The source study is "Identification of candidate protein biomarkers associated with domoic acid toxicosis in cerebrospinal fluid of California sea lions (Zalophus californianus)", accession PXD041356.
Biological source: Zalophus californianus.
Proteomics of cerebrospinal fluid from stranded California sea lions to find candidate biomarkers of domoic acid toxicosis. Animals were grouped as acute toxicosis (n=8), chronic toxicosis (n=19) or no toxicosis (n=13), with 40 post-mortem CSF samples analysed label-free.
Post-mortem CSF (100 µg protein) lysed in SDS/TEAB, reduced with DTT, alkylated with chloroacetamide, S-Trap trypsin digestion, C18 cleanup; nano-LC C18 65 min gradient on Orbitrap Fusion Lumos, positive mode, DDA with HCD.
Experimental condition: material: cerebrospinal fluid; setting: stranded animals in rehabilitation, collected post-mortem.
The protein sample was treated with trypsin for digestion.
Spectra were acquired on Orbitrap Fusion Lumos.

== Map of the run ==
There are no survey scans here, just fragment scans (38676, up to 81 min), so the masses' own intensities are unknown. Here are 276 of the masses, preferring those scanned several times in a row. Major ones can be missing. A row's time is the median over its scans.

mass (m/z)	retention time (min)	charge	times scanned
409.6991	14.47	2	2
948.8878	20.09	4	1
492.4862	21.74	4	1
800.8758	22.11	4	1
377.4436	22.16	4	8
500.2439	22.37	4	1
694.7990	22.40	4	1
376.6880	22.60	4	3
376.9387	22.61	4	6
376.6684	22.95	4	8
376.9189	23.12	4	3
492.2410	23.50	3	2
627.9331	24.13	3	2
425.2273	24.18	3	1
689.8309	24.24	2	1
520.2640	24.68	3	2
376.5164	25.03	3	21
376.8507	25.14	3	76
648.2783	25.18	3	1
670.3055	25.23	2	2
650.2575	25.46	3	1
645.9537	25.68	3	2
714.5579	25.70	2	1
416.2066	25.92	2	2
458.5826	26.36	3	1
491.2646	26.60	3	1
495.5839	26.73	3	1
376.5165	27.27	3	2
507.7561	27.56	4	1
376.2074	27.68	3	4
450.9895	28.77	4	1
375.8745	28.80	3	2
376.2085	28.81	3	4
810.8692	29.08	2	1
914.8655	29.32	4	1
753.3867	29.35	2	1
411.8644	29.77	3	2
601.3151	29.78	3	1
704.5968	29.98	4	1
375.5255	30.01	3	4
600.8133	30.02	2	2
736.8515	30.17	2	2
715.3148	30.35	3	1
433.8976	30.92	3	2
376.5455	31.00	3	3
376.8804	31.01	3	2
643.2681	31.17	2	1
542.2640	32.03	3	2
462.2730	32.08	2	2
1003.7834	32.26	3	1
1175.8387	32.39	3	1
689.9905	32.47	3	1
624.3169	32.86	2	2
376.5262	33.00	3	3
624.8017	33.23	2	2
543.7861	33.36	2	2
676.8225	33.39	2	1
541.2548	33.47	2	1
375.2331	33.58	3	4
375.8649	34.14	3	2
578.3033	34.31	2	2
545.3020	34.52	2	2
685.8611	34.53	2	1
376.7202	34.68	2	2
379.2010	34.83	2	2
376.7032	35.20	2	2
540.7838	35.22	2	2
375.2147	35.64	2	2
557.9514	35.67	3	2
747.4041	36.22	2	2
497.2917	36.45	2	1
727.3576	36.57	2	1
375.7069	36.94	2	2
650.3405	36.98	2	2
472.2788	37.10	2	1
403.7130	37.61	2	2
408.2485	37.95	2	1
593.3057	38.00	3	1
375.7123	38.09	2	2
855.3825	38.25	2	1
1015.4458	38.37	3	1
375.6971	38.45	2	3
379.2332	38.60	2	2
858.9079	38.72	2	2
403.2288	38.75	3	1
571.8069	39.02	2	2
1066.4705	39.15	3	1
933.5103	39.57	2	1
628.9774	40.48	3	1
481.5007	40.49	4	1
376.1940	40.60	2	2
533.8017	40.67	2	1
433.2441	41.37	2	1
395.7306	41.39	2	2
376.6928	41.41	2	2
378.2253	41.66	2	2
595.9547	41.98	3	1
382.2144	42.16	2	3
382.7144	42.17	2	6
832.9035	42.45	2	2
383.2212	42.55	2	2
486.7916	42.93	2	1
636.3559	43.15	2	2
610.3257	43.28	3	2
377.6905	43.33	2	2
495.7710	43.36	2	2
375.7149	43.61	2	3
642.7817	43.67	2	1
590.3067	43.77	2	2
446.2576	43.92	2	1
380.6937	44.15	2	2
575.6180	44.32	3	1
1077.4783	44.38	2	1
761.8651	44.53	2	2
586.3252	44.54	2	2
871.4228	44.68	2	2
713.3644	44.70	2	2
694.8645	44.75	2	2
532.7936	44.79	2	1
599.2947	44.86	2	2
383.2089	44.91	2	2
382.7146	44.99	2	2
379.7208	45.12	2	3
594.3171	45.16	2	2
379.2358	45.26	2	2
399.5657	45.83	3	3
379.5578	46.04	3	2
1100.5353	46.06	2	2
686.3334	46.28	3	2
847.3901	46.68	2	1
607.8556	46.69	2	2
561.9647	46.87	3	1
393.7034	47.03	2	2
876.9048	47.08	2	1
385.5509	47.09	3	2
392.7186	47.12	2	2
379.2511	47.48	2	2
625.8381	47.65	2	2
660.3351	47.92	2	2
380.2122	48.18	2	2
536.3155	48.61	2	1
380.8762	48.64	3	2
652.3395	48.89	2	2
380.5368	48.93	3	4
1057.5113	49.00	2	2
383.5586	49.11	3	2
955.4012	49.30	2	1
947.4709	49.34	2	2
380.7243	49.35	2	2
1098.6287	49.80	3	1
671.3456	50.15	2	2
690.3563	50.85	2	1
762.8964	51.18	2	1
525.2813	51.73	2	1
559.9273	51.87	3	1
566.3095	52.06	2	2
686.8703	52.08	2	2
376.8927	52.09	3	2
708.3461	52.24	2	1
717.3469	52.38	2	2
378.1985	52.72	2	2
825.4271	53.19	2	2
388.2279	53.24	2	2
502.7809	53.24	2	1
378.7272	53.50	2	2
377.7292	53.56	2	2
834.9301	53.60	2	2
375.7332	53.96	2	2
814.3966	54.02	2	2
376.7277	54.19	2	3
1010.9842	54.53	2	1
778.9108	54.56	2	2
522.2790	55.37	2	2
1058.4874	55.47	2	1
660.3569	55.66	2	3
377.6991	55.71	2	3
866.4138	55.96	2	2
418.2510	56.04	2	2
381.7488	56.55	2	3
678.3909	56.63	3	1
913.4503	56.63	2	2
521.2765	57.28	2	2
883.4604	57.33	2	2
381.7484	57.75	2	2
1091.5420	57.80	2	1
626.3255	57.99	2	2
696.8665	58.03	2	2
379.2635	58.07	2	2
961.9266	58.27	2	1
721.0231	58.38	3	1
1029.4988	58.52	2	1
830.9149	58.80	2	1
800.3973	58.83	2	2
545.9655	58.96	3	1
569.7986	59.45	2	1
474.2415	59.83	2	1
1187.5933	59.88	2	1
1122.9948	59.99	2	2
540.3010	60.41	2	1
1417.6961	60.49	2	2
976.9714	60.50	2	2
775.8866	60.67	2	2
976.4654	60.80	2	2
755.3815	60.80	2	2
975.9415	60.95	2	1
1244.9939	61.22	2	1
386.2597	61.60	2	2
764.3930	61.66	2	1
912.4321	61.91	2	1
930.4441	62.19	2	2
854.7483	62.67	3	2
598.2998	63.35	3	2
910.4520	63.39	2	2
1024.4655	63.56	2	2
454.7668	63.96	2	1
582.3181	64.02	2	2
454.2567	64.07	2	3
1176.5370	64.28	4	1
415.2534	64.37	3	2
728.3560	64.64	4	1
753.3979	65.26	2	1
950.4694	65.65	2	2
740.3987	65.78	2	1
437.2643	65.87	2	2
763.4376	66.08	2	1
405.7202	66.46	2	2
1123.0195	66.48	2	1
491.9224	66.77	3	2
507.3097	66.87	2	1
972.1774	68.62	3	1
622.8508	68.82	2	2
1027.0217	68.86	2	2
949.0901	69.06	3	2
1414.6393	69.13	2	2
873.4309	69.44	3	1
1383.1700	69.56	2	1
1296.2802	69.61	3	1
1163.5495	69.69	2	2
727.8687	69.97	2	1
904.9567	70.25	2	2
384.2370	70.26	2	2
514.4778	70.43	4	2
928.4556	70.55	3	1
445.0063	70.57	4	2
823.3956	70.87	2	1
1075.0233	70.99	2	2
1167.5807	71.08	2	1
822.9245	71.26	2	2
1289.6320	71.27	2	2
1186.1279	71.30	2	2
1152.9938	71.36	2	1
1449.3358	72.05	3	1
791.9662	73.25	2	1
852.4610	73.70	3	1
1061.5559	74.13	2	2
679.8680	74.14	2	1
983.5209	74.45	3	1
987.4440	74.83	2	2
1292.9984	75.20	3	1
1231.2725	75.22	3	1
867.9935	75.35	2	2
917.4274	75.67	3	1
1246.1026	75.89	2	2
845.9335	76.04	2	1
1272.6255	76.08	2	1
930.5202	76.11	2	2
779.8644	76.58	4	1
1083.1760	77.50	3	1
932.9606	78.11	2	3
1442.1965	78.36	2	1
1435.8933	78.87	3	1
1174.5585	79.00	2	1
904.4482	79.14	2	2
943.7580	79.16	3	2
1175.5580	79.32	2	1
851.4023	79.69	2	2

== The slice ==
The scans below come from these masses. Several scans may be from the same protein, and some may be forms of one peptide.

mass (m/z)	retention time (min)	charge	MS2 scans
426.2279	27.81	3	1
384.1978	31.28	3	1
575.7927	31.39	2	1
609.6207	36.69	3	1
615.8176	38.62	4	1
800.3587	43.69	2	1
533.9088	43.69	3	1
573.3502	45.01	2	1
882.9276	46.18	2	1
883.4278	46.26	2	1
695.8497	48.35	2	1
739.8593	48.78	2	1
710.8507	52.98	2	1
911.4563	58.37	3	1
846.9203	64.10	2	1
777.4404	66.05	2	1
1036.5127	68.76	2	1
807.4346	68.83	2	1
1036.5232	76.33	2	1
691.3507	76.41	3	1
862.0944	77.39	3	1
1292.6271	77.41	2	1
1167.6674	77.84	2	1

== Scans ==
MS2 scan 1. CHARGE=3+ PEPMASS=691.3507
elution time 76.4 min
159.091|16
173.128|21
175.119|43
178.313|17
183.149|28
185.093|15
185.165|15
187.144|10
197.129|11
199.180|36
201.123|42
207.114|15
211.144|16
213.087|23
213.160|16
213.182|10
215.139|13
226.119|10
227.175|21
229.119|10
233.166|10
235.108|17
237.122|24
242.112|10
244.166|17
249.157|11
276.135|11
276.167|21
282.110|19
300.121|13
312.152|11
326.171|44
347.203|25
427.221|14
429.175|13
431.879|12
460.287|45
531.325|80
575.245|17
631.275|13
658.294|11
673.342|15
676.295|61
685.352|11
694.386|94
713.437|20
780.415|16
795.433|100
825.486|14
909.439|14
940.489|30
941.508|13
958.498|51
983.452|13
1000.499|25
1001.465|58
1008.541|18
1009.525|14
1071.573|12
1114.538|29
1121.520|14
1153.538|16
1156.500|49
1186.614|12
Annotated peaks:
ion	m/z
y1	175.119
int(PL-CO)	183.149
a2	185.093
int(LD-CO)	201.123
int(SF-CO)	207.114
int(PL)	211.144
b2	213.087
int(LD)	229.119
int(SF)	235.108
int(FQ)	276.135
y2	276.167
b3-H2O	282.110
b3	300.121
int(PLD)	326.171
y3	347.203
int(TPLD)	427.221
b4-H2O	429.175
y4	460.287
y5	531.325
b5	575.245
b6	676.295
precursor-H2O^3+	685.352
y6	694.386
y7	795.433
y8-H2O	940.489
y8	958.498
b9-H2O	983.452
b9	1001.465
y9	1071.573
b10	1114.538
y10	1186.614
Call: DPSFQTPLDLYTYALATR (99%)

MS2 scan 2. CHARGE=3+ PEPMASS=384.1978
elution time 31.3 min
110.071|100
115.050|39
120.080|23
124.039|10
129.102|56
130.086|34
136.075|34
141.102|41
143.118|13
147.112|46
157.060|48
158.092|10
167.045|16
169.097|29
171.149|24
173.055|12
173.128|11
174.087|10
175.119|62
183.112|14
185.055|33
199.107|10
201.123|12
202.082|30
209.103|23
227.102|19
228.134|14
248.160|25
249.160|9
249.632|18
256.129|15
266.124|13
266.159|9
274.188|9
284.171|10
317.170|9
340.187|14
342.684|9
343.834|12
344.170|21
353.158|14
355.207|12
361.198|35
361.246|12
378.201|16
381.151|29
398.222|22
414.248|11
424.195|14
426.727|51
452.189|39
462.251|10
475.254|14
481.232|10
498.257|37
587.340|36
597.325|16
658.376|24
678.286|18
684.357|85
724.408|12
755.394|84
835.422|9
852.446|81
Annotated peaks:
ion	m/z
immonium H	110.071
int(PA-CO)	141.102
y1-NH3	158.092
int(PA)	169.097
a2	174.087
y1	175.119
b2-NH3	185.055
b2	202.082
y3^2+	249.632
int(PAS)	256.129
y8^3+	317.170
y5^2+	342.684
y2-NH3	344.170
y2	361.198
y6^2+	378.201
y7^2+	426.727
y8^2+	475.254
y3-NH3	481.232
y3	498.257
y4	597.325
y5	684.357
y6	755.394
y7-NH3	835.422
y7	852.446
Call: SNPPASVHWR (99%)

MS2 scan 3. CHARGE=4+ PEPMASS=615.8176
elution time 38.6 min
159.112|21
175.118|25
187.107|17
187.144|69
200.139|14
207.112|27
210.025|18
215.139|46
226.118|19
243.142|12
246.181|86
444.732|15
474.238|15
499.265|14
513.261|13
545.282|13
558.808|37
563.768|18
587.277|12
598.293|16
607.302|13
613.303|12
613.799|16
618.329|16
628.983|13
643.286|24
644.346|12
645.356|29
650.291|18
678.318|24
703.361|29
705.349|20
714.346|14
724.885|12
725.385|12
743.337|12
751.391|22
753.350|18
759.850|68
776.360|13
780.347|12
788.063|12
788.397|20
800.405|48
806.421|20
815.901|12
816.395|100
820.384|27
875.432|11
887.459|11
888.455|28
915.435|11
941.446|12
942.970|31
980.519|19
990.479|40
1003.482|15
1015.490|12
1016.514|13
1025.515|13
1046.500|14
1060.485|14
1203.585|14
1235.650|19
Annotated peaks:
ion	m/z
a2	159.112
b2	187.107
y2	246.181
y7^2+	444.732
y8^2+	513.261
b11^2+	563.768
b12^2+	613.303
b12^2+ iso1	613.799
y10^2+	618.329
y17^3+	628.983
y13^2+	724.885
y13^2+ iso1	725.385
y6	751.391
b7	788.397
b8	875.432
y7	888.455
y17^2+	942.970
y8	1025.515
y10	1235.650
Call: VSFNKPDSHGGVPIHHYQVDVK (99%)

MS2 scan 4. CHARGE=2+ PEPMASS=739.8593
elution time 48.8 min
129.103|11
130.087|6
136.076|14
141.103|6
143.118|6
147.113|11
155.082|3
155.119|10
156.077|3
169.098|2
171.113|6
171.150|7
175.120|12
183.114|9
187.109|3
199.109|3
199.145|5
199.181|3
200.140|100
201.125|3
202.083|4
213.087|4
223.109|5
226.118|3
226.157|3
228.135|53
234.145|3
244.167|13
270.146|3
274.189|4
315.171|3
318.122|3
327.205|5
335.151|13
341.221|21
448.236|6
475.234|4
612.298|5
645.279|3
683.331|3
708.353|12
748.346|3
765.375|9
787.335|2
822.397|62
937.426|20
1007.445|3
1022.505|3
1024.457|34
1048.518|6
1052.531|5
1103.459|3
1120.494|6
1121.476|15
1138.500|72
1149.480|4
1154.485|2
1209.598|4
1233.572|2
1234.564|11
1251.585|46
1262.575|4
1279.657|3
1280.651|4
Annotated peaks:
ion	m/z
immonium Y	136.076
int(GP)	155.082
y1	175.120
a2	200.140
int(NS)	202.083
b2	228.135
y2-NH3	318.122
y2	335.151
b3	341.221
y3	448.236
y5	708.353
y6-NH3	748.346
y6	765.375
y7	822.397
y8	937.426
y9	1024.457
y10-H2O	1120.494
y10-NH3	1121.476
y10	1138.500
y11-H2O	1233.572
y11-NH3	1234.564
y11	1251.585
Call: NIINSDGGPYIC[Carbamidomethyl]R (99%)

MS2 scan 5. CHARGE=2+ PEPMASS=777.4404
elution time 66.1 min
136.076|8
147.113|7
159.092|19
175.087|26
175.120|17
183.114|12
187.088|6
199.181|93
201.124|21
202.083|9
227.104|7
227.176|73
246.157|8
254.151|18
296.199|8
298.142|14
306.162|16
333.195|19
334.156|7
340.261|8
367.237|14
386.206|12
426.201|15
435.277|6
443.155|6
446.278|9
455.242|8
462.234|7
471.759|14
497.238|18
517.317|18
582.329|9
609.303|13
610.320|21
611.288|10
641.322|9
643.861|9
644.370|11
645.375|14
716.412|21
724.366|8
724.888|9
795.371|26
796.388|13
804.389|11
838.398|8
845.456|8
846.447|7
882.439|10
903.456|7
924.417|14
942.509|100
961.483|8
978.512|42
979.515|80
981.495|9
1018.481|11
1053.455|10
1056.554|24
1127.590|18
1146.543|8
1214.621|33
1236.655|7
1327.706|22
Annotated peaks:
ion	m/z
y1	147.113
immonium W	159.092
int(LS-H2O)	183.114
a2	199.181
int(LS)	201.124
int(PE)	227.104
b2	227.176
int(PEA)	298.142
y2	333.195
b3	340.261
int(LSAN)	386.206
int(PEAQ)	426.201
y3	446.278
y8^2+	471.759
int(PEAQA)	497.238
y4	517.317
int(PEAQAL)	610.320
y5	645.375
y6	716.412
y7	845.456
y8	942.509
y9	1056.554
y10	1127.590
y11	1214.621
y12	1327.706
Call: LILSANPEAQALWK (99%)
Another precursor seems to contribute: AFVHWYVGEGMEEGEFSEAR/3 at m/z 777.35, with y1 175.120, y2 246.157, b4 455.242, y4 462.234, y5 609.303, b5 641.322, y7 795.371, b6 804.389, b7 903.456, y9 1053.455, b10 1146.543

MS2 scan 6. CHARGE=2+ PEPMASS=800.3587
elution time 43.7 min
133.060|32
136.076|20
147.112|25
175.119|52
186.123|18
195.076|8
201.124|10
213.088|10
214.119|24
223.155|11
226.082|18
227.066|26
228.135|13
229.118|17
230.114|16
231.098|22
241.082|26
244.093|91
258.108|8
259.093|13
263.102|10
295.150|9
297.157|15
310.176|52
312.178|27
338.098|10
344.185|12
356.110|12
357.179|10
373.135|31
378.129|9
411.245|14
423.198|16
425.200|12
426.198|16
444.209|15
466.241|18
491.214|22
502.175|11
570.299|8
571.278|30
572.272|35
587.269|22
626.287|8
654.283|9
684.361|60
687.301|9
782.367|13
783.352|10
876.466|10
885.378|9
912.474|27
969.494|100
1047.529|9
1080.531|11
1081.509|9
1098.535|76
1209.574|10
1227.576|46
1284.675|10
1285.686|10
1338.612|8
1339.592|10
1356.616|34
Annotated peaks:
ion	m/z
y1	175.119
int(LD-CO)	201.124
b2-H2O	226.082
b2-NH3	227.066
int(LD)	229.118
int(QE-CO)	230.114
int(EE-CO)	231.098
int(EE-H2O)	241.082
b2	244.093
int(QE)	258.108
int(EE)	259.093
y2-NH3	295.150
y2	312.178
b3-NH3	356.110
b3	373.135
y3	411.245
b4	502.175
y4	571.278
y5	684.361
y6-NH3	782.367
y7	912.474
y8	969.494
y9-H2O	1080.531
y9-NH3	1081.509
y9	1098.535
y10-H2O	1209.574
y10	1227.576
y11-H2O	1338.612
y11-NH3	1339.592
y11	1356.616
Call: DQEEEGLDLC[Carbamidomethyl]VHR (99%)

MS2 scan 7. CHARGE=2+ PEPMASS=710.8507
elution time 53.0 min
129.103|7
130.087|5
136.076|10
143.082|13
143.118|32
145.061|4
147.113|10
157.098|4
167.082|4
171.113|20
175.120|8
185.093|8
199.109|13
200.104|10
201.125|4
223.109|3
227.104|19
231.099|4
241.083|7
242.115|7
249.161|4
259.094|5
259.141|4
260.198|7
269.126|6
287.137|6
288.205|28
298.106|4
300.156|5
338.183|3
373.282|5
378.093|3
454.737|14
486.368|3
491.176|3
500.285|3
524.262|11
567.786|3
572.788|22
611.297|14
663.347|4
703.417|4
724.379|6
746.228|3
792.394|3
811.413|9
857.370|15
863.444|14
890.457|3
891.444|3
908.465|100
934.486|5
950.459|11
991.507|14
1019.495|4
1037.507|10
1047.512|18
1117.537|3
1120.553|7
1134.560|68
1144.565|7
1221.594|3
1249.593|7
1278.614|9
Annotated peaks:
ion	m/z
immonium Y	136.076
b2	143.082
int(GS)	145.061
int(SP-CO)	157.098
int(SP-H2O)	167.082
y1	175.120
int(SP)	185.093
int(PE-CO)	199.109
b3	200.104
int(SI)	201.125
int(PE)	227.104
int(GSP)	242.115
a4	259.141
b4-H2O	269.126
b4	287.137
y2	338.183
y7^2+	454.737
y3	524.262
y9^2+	567.786
y4	611.297
y5	724.379
b9-H2O	792.394
y6	811.413
y7-H2O	890.457
y7-NH3	891.444
y7	908.465
y8-H2O	1019.495
y8	1037.507
y9-NH3	1117.537
y9	1134.560
y10	1221.594
y11	1278.614
Call: AAGSPEPSISWYR (99%)
Another precursor seems to contribute: LYPPSAEYPDLR/2 at m/z 710.86, with y2 288.205, y4 500.285, y5 663.347, y8 950.459, y9 1047.512, y10 1144.565

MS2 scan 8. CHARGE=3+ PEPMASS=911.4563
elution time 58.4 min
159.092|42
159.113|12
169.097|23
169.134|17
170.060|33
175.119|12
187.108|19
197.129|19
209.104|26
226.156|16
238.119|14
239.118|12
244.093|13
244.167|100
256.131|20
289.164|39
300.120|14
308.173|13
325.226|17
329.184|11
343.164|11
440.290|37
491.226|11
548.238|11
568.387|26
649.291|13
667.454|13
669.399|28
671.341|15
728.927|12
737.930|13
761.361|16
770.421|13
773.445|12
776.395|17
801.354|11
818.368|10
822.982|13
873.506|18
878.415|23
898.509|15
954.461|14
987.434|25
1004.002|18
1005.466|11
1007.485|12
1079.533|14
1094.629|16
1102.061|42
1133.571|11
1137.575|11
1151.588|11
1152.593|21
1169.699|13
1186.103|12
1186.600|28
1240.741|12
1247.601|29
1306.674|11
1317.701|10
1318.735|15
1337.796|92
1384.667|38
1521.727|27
Annotated peaks:
ion	m/z
immonium W	159.092
a2	159.113
b2-H2O	169.097
y1	175.119
b2	187.108
b3-H2O	256.131
y2	289.164
b4-H2O	343.164
y4	491.226
y13^2+	761.361
y7	776.395
y16^2+	954.461
y17^2+	1004.002
y19^2+	1102.061
y10	1133.571
y20^2+	1137.575
y21^2+	1186.103
y21^2+ iso1	1186.600
y11	1247.601
y12	1384.667
y13	1521.727
Call: VSSSPAPVVSWLHHNEEVTAISDNR via the M+1 peak (99%)

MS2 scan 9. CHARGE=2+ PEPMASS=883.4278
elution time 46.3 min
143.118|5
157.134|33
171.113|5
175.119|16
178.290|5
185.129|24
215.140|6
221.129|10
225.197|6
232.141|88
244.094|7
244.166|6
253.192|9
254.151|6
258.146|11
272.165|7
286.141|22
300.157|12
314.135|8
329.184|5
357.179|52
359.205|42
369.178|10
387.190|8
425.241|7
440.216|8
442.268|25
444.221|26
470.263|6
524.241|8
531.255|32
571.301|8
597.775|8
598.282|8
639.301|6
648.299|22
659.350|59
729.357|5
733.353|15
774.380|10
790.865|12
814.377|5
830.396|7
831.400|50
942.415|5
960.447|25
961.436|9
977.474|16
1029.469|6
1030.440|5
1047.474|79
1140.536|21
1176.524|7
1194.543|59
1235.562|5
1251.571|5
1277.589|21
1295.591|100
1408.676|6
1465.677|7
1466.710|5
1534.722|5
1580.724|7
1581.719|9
Annotated peaks:
ion	m/z
int(GI-CO)	143.118
a2	157.134
int(GI)	171.113
y1	175.119
b2	185.129
int(IT)	215.140
y2	232.141
a3	272.165
int(LDG)	286.141
b3	300.157
a4	329.184
b4	357.179
int(DGIT)	387.190
a5	442.268
y4	444.221
b5	470.263
y10^2+	524.241
y5	531.255
y11^2+	597.775
y11^2+ iso1	598.282
y12^2+	648.299
y6	659.350
y14^2+	733.353
y7	774.380
y15^2+	790.865
y8-NH3	814.377
y8	831.400
y9	960.447
y10-H2O	1029.469
y10-NH3	1030.440
y10	1047.474
y11-H2O	1176.524
y11	1194.543
y12-H2O	1277.589
y12	1295.591
y13	1408.676
y15	1580.724
y15 iso1	1581.719
Call: ALDGITFSEGDKSPDGR via the M+1 peak (99%)

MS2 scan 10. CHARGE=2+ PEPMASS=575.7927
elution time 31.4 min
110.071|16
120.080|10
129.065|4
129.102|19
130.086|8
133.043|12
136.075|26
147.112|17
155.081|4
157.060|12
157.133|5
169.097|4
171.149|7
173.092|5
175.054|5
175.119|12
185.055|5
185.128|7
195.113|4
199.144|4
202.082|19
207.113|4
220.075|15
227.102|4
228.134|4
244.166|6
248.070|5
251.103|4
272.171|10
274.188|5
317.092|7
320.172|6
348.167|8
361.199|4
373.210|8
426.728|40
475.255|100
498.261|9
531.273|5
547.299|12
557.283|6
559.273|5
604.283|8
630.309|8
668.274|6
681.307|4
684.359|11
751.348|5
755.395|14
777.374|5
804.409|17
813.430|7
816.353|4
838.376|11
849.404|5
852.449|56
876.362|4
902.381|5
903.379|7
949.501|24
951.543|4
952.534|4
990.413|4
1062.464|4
The same neutral mass as scan 2, at another charge and at about the same time. The peaks in common include that scan's y1, y2, y3, y5, y6, y7, y7^2+ and y8^2+.
Annotated peaks:
ion	m/z
immonium H	110.071
int(PA)	169.097
y1	175.119
b2-NH3	185.055
int(PP)	195.113
b2	202.082
y2	361.199
y7^2+	426.728
y8^2+	475.255
y3	498.261
y5	684.359
y6	755.395
y7	852.449
y8	949.501
Call: SNPPASVHWR (99%)

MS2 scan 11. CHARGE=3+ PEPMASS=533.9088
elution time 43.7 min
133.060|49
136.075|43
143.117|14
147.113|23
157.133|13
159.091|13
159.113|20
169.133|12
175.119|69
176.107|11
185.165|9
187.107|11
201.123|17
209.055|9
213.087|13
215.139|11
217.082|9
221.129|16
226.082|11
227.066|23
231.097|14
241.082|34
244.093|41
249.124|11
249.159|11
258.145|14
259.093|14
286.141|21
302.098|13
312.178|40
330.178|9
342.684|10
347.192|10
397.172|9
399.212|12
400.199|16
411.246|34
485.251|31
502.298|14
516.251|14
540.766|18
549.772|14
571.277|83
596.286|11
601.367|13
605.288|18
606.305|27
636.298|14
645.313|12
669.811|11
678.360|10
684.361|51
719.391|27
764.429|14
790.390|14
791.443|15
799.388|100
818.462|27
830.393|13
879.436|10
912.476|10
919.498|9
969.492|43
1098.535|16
Same neutral mass as scan 6, at another charge and at about the same time. Shared peaks include that scan's y1, y2, y3, y4, y5, y7, y8 and y9.
Annotated peaks:
ion	m/z
y1	175.119
b2-H2O	226.082
b2-NH3	227.066
int(EE-CO)	231.097
int(EE-H2O)	241.082
b2	244.093
int(EE)	259.093
y4^2+	286.141
y2	312.178
y5^2+	342.684
y6^2+	400.199
y3	411.246
y8^2+	485.251
y9-H2O^2+	540.766
y9^2+	549.772
y4	571.277
y10-H2O^2+	605.288
y11-H2O^2+	669.811
y5	684.361
y6	799.388
y7	912.476
y8	969.492
y9	1098.535
Call: DQEEEGLDLC[Carbamidomethyl]VHR (99%)

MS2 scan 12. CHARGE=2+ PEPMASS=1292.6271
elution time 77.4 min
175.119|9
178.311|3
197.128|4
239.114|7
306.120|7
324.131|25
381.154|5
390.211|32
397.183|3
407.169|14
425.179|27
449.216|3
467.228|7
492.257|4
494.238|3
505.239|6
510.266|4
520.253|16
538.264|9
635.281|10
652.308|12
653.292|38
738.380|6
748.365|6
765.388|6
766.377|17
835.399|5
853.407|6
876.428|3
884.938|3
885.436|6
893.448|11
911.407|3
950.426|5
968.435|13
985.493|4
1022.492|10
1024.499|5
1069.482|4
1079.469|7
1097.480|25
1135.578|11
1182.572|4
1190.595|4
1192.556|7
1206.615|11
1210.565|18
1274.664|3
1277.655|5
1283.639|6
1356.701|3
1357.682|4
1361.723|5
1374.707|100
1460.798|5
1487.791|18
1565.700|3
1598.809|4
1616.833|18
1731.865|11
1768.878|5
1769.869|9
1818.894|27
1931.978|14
Annotated peaks:
ion	m/z
y1	175.119
int(HT)	239.114
b3-H2O	306.120
b3	324.131
y3	390.211
a4	397.183
b4-H2O	407.169
b4	425.179
int(HTLD)	467.228
y4	505.239
a5	510.266
b5-H2O	520.253
b5	538.264
b6-H2O	635.281
y5	652.308
b6	653.292
a7	738.380
b7-H2O	748.365
y6	765.388
b7	766.377
b8-H2O	835.399
b8	853.407
y7-NH3	876.428
y7	893.448
b9-H2O	950.426
b9	968.435
y8	1022.492
a10	1069.482
b10-H2O	1079.469
b10	1097.480
y9	1135.578
a11	1182.572
y21-H2O^2+	1190.595
b11-H2O	1192.556
y10	1206.615
b11	1210.565
y11	1277.655
precursor-H2O^2+	1283.639
y12-H2O	1356.701
y12-NH3	1357.682
y12	1374.707
y13	1487.791
y14-H2O	1598.809
y14	1616.833
y15	1731.865
y16	1818.894
y17	1931.978
Call: DAHTLDLSDELPAALEQIFDSQR (90%)

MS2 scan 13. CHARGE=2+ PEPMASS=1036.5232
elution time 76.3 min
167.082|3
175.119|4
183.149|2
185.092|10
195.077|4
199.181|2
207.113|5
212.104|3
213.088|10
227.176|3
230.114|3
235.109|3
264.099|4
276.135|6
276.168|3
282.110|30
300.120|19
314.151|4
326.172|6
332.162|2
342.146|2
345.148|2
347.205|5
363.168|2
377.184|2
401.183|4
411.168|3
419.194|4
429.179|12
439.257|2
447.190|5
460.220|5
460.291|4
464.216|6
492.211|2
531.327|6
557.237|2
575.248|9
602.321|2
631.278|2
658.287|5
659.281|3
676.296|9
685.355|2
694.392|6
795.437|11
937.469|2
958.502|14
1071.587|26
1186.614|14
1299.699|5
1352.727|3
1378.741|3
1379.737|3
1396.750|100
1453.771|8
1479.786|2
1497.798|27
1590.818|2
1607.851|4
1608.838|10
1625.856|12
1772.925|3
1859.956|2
Same neutral mass as scan 1, in a different charge state and at about the same time. Shared peaks include that scan's y3, y4, y5, y6, y7, y8, y9 and y10.
Annotated peaks:
ion	m/z
y1	175.119
a2	185.092
b2-H2O	195.077
int(SF-CO)	207.113
int(QT-H2O)	212.104
b2	213.088
int(QT)	230.114
int(SF)	235.109
int(FQ)	276.135
y2	276.168
b3-H2O	282.110
b3	300.120
int(PSF-H2O)	314.151
int(PLD)	326.172
int(PSF)	332.162
y3	347.205
int(SFQ)	363.168
int(FQT)	377.184
a4	419.194
b4-H2O	429.179
int(PLDL)	439.257
b4	447.190
int(PSFQ)	460.220
y4	460.291
int(SFQT)	464.216
y5	531.327
b5-H2O	557.237
b5	575.248
int(PLDLY)	602.321
b6-H2O	658.287
b6	676.296
y6	694.392
y7	795.437
y8	958.502
y9	1071.587
y10	1186.614
y11	1299.699
y12-H2O	1378.741
y12-NH3	1379.737
y12	1396.750
y13-H2O	1479.786
y13	1497.798
y14-H2O	1607.851
y14-NH3	1608.838
y14	1625.856
y15	1772.925
y16	1859.956
Call: DPSFQTPLDLYTYALATR (99%)

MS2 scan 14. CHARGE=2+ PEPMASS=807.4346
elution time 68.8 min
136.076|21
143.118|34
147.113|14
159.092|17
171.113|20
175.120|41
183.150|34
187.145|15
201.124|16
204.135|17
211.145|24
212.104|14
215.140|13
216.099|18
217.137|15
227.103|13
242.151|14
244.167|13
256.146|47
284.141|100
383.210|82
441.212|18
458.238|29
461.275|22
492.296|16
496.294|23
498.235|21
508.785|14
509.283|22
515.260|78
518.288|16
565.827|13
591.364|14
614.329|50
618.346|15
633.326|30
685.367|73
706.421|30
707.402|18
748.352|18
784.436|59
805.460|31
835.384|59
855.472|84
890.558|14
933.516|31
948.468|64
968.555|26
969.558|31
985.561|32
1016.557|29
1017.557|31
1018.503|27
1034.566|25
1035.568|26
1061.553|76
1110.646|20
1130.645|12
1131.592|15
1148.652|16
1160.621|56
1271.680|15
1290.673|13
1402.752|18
Annotated peaks:
ion	m/z
a2	143.118
y1	147.113
immonium W	159.092
b2	171.113
y2	204.135
int(VPW)	383.210
y5	461.275
int(PWVI)	496.294
y7	633.326
y8	748.352
y9	835.384
y10	948.468
y11	1061.553
y12	1160.621
Call: AVPWVILSDGDGTVGK (99%)

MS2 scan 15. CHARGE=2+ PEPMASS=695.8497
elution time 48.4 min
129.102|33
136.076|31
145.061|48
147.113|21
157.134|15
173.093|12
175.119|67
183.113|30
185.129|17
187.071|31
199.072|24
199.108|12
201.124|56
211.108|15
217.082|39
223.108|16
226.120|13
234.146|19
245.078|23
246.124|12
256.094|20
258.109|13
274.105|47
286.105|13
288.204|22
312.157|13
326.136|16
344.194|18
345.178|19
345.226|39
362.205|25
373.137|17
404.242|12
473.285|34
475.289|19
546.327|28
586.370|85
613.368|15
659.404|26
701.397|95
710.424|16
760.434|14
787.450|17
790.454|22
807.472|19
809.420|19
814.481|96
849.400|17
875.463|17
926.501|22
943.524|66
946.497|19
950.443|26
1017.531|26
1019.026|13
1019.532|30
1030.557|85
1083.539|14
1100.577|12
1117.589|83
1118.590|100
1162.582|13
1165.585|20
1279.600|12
Annotated peaks:
ion	m/z
b2	145.061
y1	175.119
int(GE)	187.071
int(ES-H2O)	199.072
int(ES)	217.082
b3-H2O	256.094
b3	274.105
y2	288.204
y3	345.226
y4	473.285
y5	586.370
y6	701.397
y7	814.481
y8-NH3	926.501
y8	943.524
y9	1030.557
y10	1117.589
y10 iso1	1118.590
Call: SGESSELDLQGIR (99%)

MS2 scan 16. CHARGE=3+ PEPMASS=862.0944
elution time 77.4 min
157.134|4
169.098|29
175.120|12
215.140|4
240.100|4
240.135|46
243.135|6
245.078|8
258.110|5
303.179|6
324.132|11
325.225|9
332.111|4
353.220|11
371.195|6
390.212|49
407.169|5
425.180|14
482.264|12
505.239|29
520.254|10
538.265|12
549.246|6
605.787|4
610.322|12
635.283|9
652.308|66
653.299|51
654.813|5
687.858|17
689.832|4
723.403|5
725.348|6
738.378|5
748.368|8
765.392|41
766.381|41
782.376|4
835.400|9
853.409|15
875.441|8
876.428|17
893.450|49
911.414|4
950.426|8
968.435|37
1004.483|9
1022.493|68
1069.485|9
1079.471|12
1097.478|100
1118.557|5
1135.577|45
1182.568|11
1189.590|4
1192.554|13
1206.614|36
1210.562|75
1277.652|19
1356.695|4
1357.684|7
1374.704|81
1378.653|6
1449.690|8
Same neutral mass as scan 12, in a different charge state and at about the same time. The peaks in common include scan 12's y5, y6, y7, y8, y9, y10, y11 and y12.
Annotated peaks:
ion	m/z
int(PA)	169.098
y1	175.120
int(TL)	215.140
int(EQ-H2O)	240.100
int(PAA)	240.135
int(EL)	243.135
int(DE)	245.078
int(EQ)	258.110
y2	303.179
b3	324.132
int(SDE)	332.111
int(LPAA)	353.220
int(LEQ)	371.195
y3	390.212
b4-H2O	407.169
b4	425.180
int(PAALE)	482.264
y4	505.239
b5-H2O	520.254
b5	538.265
b10^2+	549.246
b11^2+	605.787
int(PAALEQ)	610.322
b6-H2O	635.283
y5	652.308
b6	653.299
y12^2+	687.858
b13^2+	689.832
b14^2+	725.348
a7	738.378
b7-H2O	748.368
y6	765.392
b7	766.381
b8-H2O	835.400
b8	853.409
y7-H2O	875.441
y7-NH3	876.428
y7	893.450
b9-H2O	950.426
b9	968.435
y8-H2O	1004.483
y8	1022.493
a10	1069.485
b10-H2O	1079.471
b10	1097.478
y9-NH3	1118.557
y9	1135.577
a11	1182.568
y10-NH3	1189.590
b11-H2O	1192.554
y10	1206.614
b11	1210.562
y11	1277.652
y12-H2O	1356.695
y12-NH3	1357.684
y12	1374.704
b13	1378.653
b14	1449.690
Call: DAHTLDLSDELPAALEQIFDSQR (99%)

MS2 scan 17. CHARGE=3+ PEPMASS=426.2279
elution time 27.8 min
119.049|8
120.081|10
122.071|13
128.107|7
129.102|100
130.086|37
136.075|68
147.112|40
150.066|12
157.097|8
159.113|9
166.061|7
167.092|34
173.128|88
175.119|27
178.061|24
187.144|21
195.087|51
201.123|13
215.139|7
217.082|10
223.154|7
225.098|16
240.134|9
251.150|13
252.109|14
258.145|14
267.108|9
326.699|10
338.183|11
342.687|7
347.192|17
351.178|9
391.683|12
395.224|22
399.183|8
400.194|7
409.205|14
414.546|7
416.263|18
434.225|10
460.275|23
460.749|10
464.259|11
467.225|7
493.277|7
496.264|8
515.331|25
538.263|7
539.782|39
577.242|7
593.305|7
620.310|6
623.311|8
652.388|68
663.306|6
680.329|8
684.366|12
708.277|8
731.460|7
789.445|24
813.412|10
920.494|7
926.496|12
Annotated peaks:
ion	m/z
y1-H2O	129.102
y1-NH3	130.086
y1	147.112
a2	167.092
b2	195.087
b3	252.109
y2-H2O	258.145
int(SHL)	338.183
y6^2+	342.687
y3	347.192
b4	351.178
b8-H2O^2+	400.194
b8^2+	409.205
y4	460.275
b5	464.259
int(LESH)	467.225
b6	593.305
b7	680.329
y6	684.366
y7	813.412
y8	926.496
Call: GHGVLESHLAEK (99%)

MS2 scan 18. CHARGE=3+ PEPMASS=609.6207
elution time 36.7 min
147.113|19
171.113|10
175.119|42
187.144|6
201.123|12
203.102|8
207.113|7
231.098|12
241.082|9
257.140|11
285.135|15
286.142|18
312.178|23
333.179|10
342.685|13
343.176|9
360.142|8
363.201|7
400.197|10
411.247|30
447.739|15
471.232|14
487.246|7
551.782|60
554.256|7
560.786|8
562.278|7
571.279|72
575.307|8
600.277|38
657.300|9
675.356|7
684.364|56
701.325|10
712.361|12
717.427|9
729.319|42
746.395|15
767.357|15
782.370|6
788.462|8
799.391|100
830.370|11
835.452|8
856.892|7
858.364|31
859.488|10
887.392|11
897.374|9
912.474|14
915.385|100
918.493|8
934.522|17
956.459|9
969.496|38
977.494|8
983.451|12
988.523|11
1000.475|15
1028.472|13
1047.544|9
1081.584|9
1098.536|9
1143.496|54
Against scan 11, this peptide measures about 227.14 Da heavier. Shared peaks include scan 11's y4^2+, y5, y5^2+, y6, y6^2+, y7, y8 and y9. Shifted by that mass: that scan's b2 to 471.232 (b4 here).
Annotated peaks:
ion	m/z
int(GL)	171.113
y1	175.119
y4^2+	286.142
y2	312.178
y5^2+	342.685
b3	343.176
y6^2+	400.197
y3	411.247
y7-H2O^2+	447.739
b4	471.232
y4-NH3	554.256
y4	571.279
b5	600.277
y5	684.364
a6	701.325
b6	729.319
y6-NH3	782.370
y6	799.391
a7	830.370
b7	858.364
a8	887.392
b8-H2O	897.374
y7	912.474
b8	915.385
y8	969.496
a9	1000.475
b9	1028.472
y9	1098.536
b10	1143.496
Call: ARDQEEEGLDLC[Carbamidomethyl]VHR (99%)

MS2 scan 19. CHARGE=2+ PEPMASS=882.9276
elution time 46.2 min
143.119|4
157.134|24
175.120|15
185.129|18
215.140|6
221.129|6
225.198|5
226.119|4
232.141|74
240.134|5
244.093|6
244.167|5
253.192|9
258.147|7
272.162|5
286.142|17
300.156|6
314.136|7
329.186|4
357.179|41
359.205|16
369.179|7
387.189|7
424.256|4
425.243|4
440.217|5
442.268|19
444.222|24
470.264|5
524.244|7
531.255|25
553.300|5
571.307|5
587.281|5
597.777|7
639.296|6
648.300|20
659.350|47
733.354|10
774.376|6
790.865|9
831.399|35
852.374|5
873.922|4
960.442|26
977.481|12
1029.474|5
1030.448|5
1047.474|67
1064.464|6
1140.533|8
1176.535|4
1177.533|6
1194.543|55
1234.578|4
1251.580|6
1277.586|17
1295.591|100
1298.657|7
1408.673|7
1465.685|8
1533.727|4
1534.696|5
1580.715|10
Annotated peaks:
ion	m/z
a2	157.134
y1	175.120
b2	185.129
int(IT)	215.140
y2	232.141
a3	272.162
int(LDG)	286.142
b3	300.156
a4	329.186
b4	357.179
int(DGIT)	387.189
a5	442.268
y4	444.222
b5	470.264
y10^2+	524.244
y5	531.255
b6-H2O	553.300
b6	571.307
y11^2+	597.777
y12-H2O^2+	639.296
y12^2+	648.300
y6	659.350
y14^2+	733.354
y7	774.376
y15^2+	790.865
y8	831.399
precursor-H2O^2+	873.922
y9	960.442
y10-NH3	1030.448
y10	1047.474
y11-H2O	1176.535
y11-H2O iso1	1177.533
y11	1194.543
y12-H2O	1277.586
y12	1295.591
y13	1408.673
y14	1465.685
y15	1580.715
Call: ALDGITFSEGDKSPDGR (99%)

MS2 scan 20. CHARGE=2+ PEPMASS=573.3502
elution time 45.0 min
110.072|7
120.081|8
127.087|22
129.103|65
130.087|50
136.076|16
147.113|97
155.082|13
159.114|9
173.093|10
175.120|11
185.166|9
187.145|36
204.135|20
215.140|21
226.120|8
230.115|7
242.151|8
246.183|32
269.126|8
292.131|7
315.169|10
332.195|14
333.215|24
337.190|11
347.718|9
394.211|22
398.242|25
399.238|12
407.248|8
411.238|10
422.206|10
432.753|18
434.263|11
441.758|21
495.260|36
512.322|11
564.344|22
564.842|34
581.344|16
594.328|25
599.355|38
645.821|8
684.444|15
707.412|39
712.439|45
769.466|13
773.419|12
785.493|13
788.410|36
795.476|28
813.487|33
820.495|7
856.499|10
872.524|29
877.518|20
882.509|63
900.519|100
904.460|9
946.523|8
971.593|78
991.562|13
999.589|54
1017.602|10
Annotated peaks:
ion	m/z
y1-H2O	129.103
y1-NH3	130.087
y1	147.113
int(LT-CO)	187.145
int(LT)	215.140
y2	246.183
y3	333.215
b6-H2O^2+	347.718
b7-H2O^2+	398.242
b3	399.238
b7^2+	407.248
y4	434.263
b8-H2O^2+	441.758
b4	512.322
precursor-H2O^2+	564.344
precursor-NH3^2+	564.842
b5-H2O	581.344
b5	599.355
a6	684.444
b6	712.439
a7	785.493
b7-H2O	795.476
b7	813.487
a8	872.524
b8-H2O	882.509
b8	900.519
a9	971.593
b9	999.589
Call: RLEISLTSVK (99%)

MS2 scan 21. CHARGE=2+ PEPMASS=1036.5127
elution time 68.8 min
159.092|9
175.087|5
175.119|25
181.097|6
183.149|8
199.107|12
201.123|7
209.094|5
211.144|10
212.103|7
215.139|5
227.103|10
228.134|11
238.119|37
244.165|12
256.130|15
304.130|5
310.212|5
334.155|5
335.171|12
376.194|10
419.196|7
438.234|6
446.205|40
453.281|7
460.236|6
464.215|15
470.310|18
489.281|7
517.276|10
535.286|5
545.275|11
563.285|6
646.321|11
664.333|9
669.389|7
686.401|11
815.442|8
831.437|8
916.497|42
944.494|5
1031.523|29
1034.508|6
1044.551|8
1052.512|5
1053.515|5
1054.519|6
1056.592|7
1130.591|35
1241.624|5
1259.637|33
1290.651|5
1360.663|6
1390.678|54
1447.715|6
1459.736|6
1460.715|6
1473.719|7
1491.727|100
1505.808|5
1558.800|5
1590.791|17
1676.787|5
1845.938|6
Annotated peaks:
ion	m/z
y1	175.119
int(LP-CO)	183.149
a2	199.107
int(TV)	201.123
b2-H2O	209.094
int(LP)	211.144
b2	227.103
a3	256.130
int(LPV)	310.212
y4-NH3	453.281
b5-H2O	464.215
y4	470.310
b6-H2O	563.285
b7-H2O	664.333
y6	686.401
y7	815.442
y8	916.497
y9	1031.523
y10	1130.591
y11-H2O	1241.624
y11	1259.637
y12	1390.678
y13-H2O	1473.719
y13	1491.727
y14	1590.791
y17	1845.938
Call: EPGPTVTMEVDTECLPVVR (99%)

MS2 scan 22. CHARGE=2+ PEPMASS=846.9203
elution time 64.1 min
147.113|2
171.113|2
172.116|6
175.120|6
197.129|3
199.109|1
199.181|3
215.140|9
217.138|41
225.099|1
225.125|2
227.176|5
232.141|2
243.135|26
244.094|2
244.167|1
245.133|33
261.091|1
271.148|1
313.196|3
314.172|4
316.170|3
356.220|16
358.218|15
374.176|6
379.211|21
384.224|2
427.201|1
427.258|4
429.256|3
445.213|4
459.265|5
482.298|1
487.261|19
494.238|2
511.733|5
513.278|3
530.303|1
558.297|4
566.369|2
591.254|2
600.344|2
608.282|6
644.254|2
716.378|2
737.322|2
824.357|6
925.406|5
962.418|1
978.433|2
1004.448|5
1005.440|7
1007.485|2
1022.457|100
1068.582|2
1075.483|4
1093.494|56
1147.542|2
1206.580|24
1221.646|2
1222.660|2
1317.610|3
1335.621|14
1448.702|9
Annotated peaks:
ion	m/z
int(PT-CO)	171.113
y1	175.120
int(PT)	199.109
int(IL-CO)	199.181
int(LE-CO)	215.140
a2	217.138
int(LE-H2O)	225.125
int(IL)	227.176
y2	232.141
int(LE)	243.135
int(EN)	244.094
b2	245.133
int(EIA)	314.172
int(ILE)	356.220
b3	358.218
y3	379.211
int(LEIA)	427.258
a4	459.265
b4	487.261
y4	494.238
y9^2+	511.733
y5-NH3	591.254
b5	600.344
y5	608.282
int(PTSEND)	644.254
y6	737.322
y7	824.357
y8	925.406
y9-H2O	1004.448
y9-NH3	1005.440
y9	1022.457
y10-H2O	1075.483
y10	1093.494
y11	1206.580
y12-H2O	1317.610
y12	1335.621
y13	1448.702
Call: MILEIAPTSENDFGR (99%)

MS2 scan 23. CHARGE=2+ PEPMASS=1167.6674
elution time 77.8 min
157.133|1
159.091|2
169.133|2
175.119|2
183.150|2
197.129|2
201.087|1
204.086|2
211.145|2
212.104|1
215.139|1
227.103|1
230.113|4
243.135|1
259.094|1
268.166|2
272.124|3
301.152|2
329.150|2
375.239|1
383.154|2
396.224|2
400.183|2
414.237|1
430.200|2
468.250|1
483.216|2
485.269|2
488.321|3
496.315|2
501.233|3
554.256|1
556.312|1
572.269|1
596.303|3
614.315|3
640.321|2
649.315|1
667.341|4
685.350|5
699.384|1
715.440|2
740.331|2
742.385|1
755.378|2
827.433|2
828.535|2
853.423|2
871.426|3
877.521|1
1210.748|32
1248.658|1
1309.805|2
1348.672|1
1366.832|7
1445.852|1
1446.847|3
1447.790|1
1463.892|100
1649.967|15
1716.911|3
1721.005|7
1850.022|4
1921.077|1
Annotated peaks:
ion	m/z
a2	157.133
immonium W	159.091
int(VP-CO)	169.133
y1	175.119
int(VP)	197.129
int(AE)	201.087
int(TQ-H2O)	212.104
int(LT)	215.139
int(TQ)	230.113
b3-H2O	268.166
int(AEA)	272.124
int(TQA)	301.152
y3	375.239
b4-H2O	396.224
int(QAEA)	400.183
b4	414.237
b5-NH3	468.250
b5	485.269
y4	488.321
int(PTALL)	496.315
b6-H2O	596.303
b6	614.315
b7-H2O	667.341
b7	685.350
y6	715.440
y7	828.535
b8-H2O	853.423
b8	871.426
y11	1210.748
y12	1309.805
y13	1366.832
y14-NH3	1446.847
y14	1463.892
y15	1649.967
y16	1721.005
y17	1850.022
y18	1921.077
Call: ALTQAEAWPGVPTALLQVLLSR (99%)

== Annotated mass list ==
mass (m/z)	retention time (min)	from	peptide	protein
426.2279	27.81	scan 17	GHGVLESHLAEK	Galectin-3-binding protein (A0A6J2FLH2)
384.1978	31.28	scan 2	SNPPASVHWR	NCAM2
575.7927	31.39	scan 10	SNPPASVHWR	NCAM2
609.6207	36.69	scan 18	ARDQEEEGLDLC[Carbamidomethyl]VHR	Galectin-3-binding protein (A0A6J2FLH2)
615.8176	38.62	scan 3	VSFNKPDSHGGVPIHHYQVDVK	NCAM2
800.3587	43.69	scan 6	DQEEEGLDLC[Carbamidomethyl]VHR	Galectin-3-binding protein (A0A6J2FLH2)
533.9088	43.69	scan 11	DQEEEGLDLC[Carbamidomethyl]VHR	Galectin-3-binding protein (A0A6J2FLH2)
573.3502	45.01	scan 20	RLEISLTSVK	Galectin-3-binding protein (A0A6J2FLH2)
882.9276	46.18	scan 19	ALDGITFSEGDKSPDGR	NCAM2
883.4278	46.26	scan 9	ALDGITFSEGDKSPDGR via the M+1 peak	NCAM2
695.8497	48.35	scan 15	SGESSELDLQGIR	CNPY2
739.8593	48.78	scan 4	NIINSDGGPYIC[Carbamidomethyl]R	NCAM2
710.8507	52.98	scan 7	AAGSPEPSISWYR	NCAM2
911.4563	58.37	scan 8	VSSSPAPVVSWLHHNEEVTAISDNR via the M+1 peak	NCAM2
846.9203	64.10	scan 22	MILEIAPTSENDFGR	NCAM2
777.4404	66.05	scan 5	LILSANPEAQALWK	Galectin-3-binding protein (A0A6J2FLH2)
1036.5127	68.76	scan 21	EPGPTVTMEVDTECLPVVR	Galectin-3-binding protein (A0A6J2FLH2)
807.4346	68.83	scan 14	AVPWVILSDGDGTVGK	Galectin-3-binding protein (A0A6J2FLH2)
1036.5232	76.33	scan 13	DPSFQTPLDLYTYALATR	Galectin-3-binding protein (A0A6J2FLH2)
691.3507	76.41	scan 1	DPSFQTPLDLYTYALATR	Galectin-3-binding protein (A0A6J2FLH2)
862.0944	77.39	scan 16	DAHTLDLSDELPAALEQIFDSQR	Galectin-3-binding protein (A0A6J2FLH2)
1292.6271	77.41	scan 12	DAHTLDLSDELPAALEQIFDSQR	Galectin-3-binding protein (A0A6J2FLH2)
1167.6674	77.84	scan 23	ALTQAEAWPGVPTALLQVLLSR	Galectin-3-binding protein (A0A6J2FLH2)

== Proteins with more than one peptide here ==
- Scans 1, 5, 6, 11, 12, 13, 14, 16, 17, 18, 20, 21 and 23: 10 peptides of Galectin-3-binding protein (LOC113939239, A0A6J2FLH2). These scans cover residues 169-180, 214-229, 436-458, 468-515, 525-534, 563-580 and 598-619 of its 862 residues.
- Scans 2, 3, 4, 7, 8, 9, 10, 19 and 22: 7 peptides of Neural cell adhesion molecule 2 (NCAM2, A0A6J2CDN1). These scans cover residues 138-162, 234-246, 270-282, 337-353, 426-435, 458-472 and 514-535 of its 836 residues.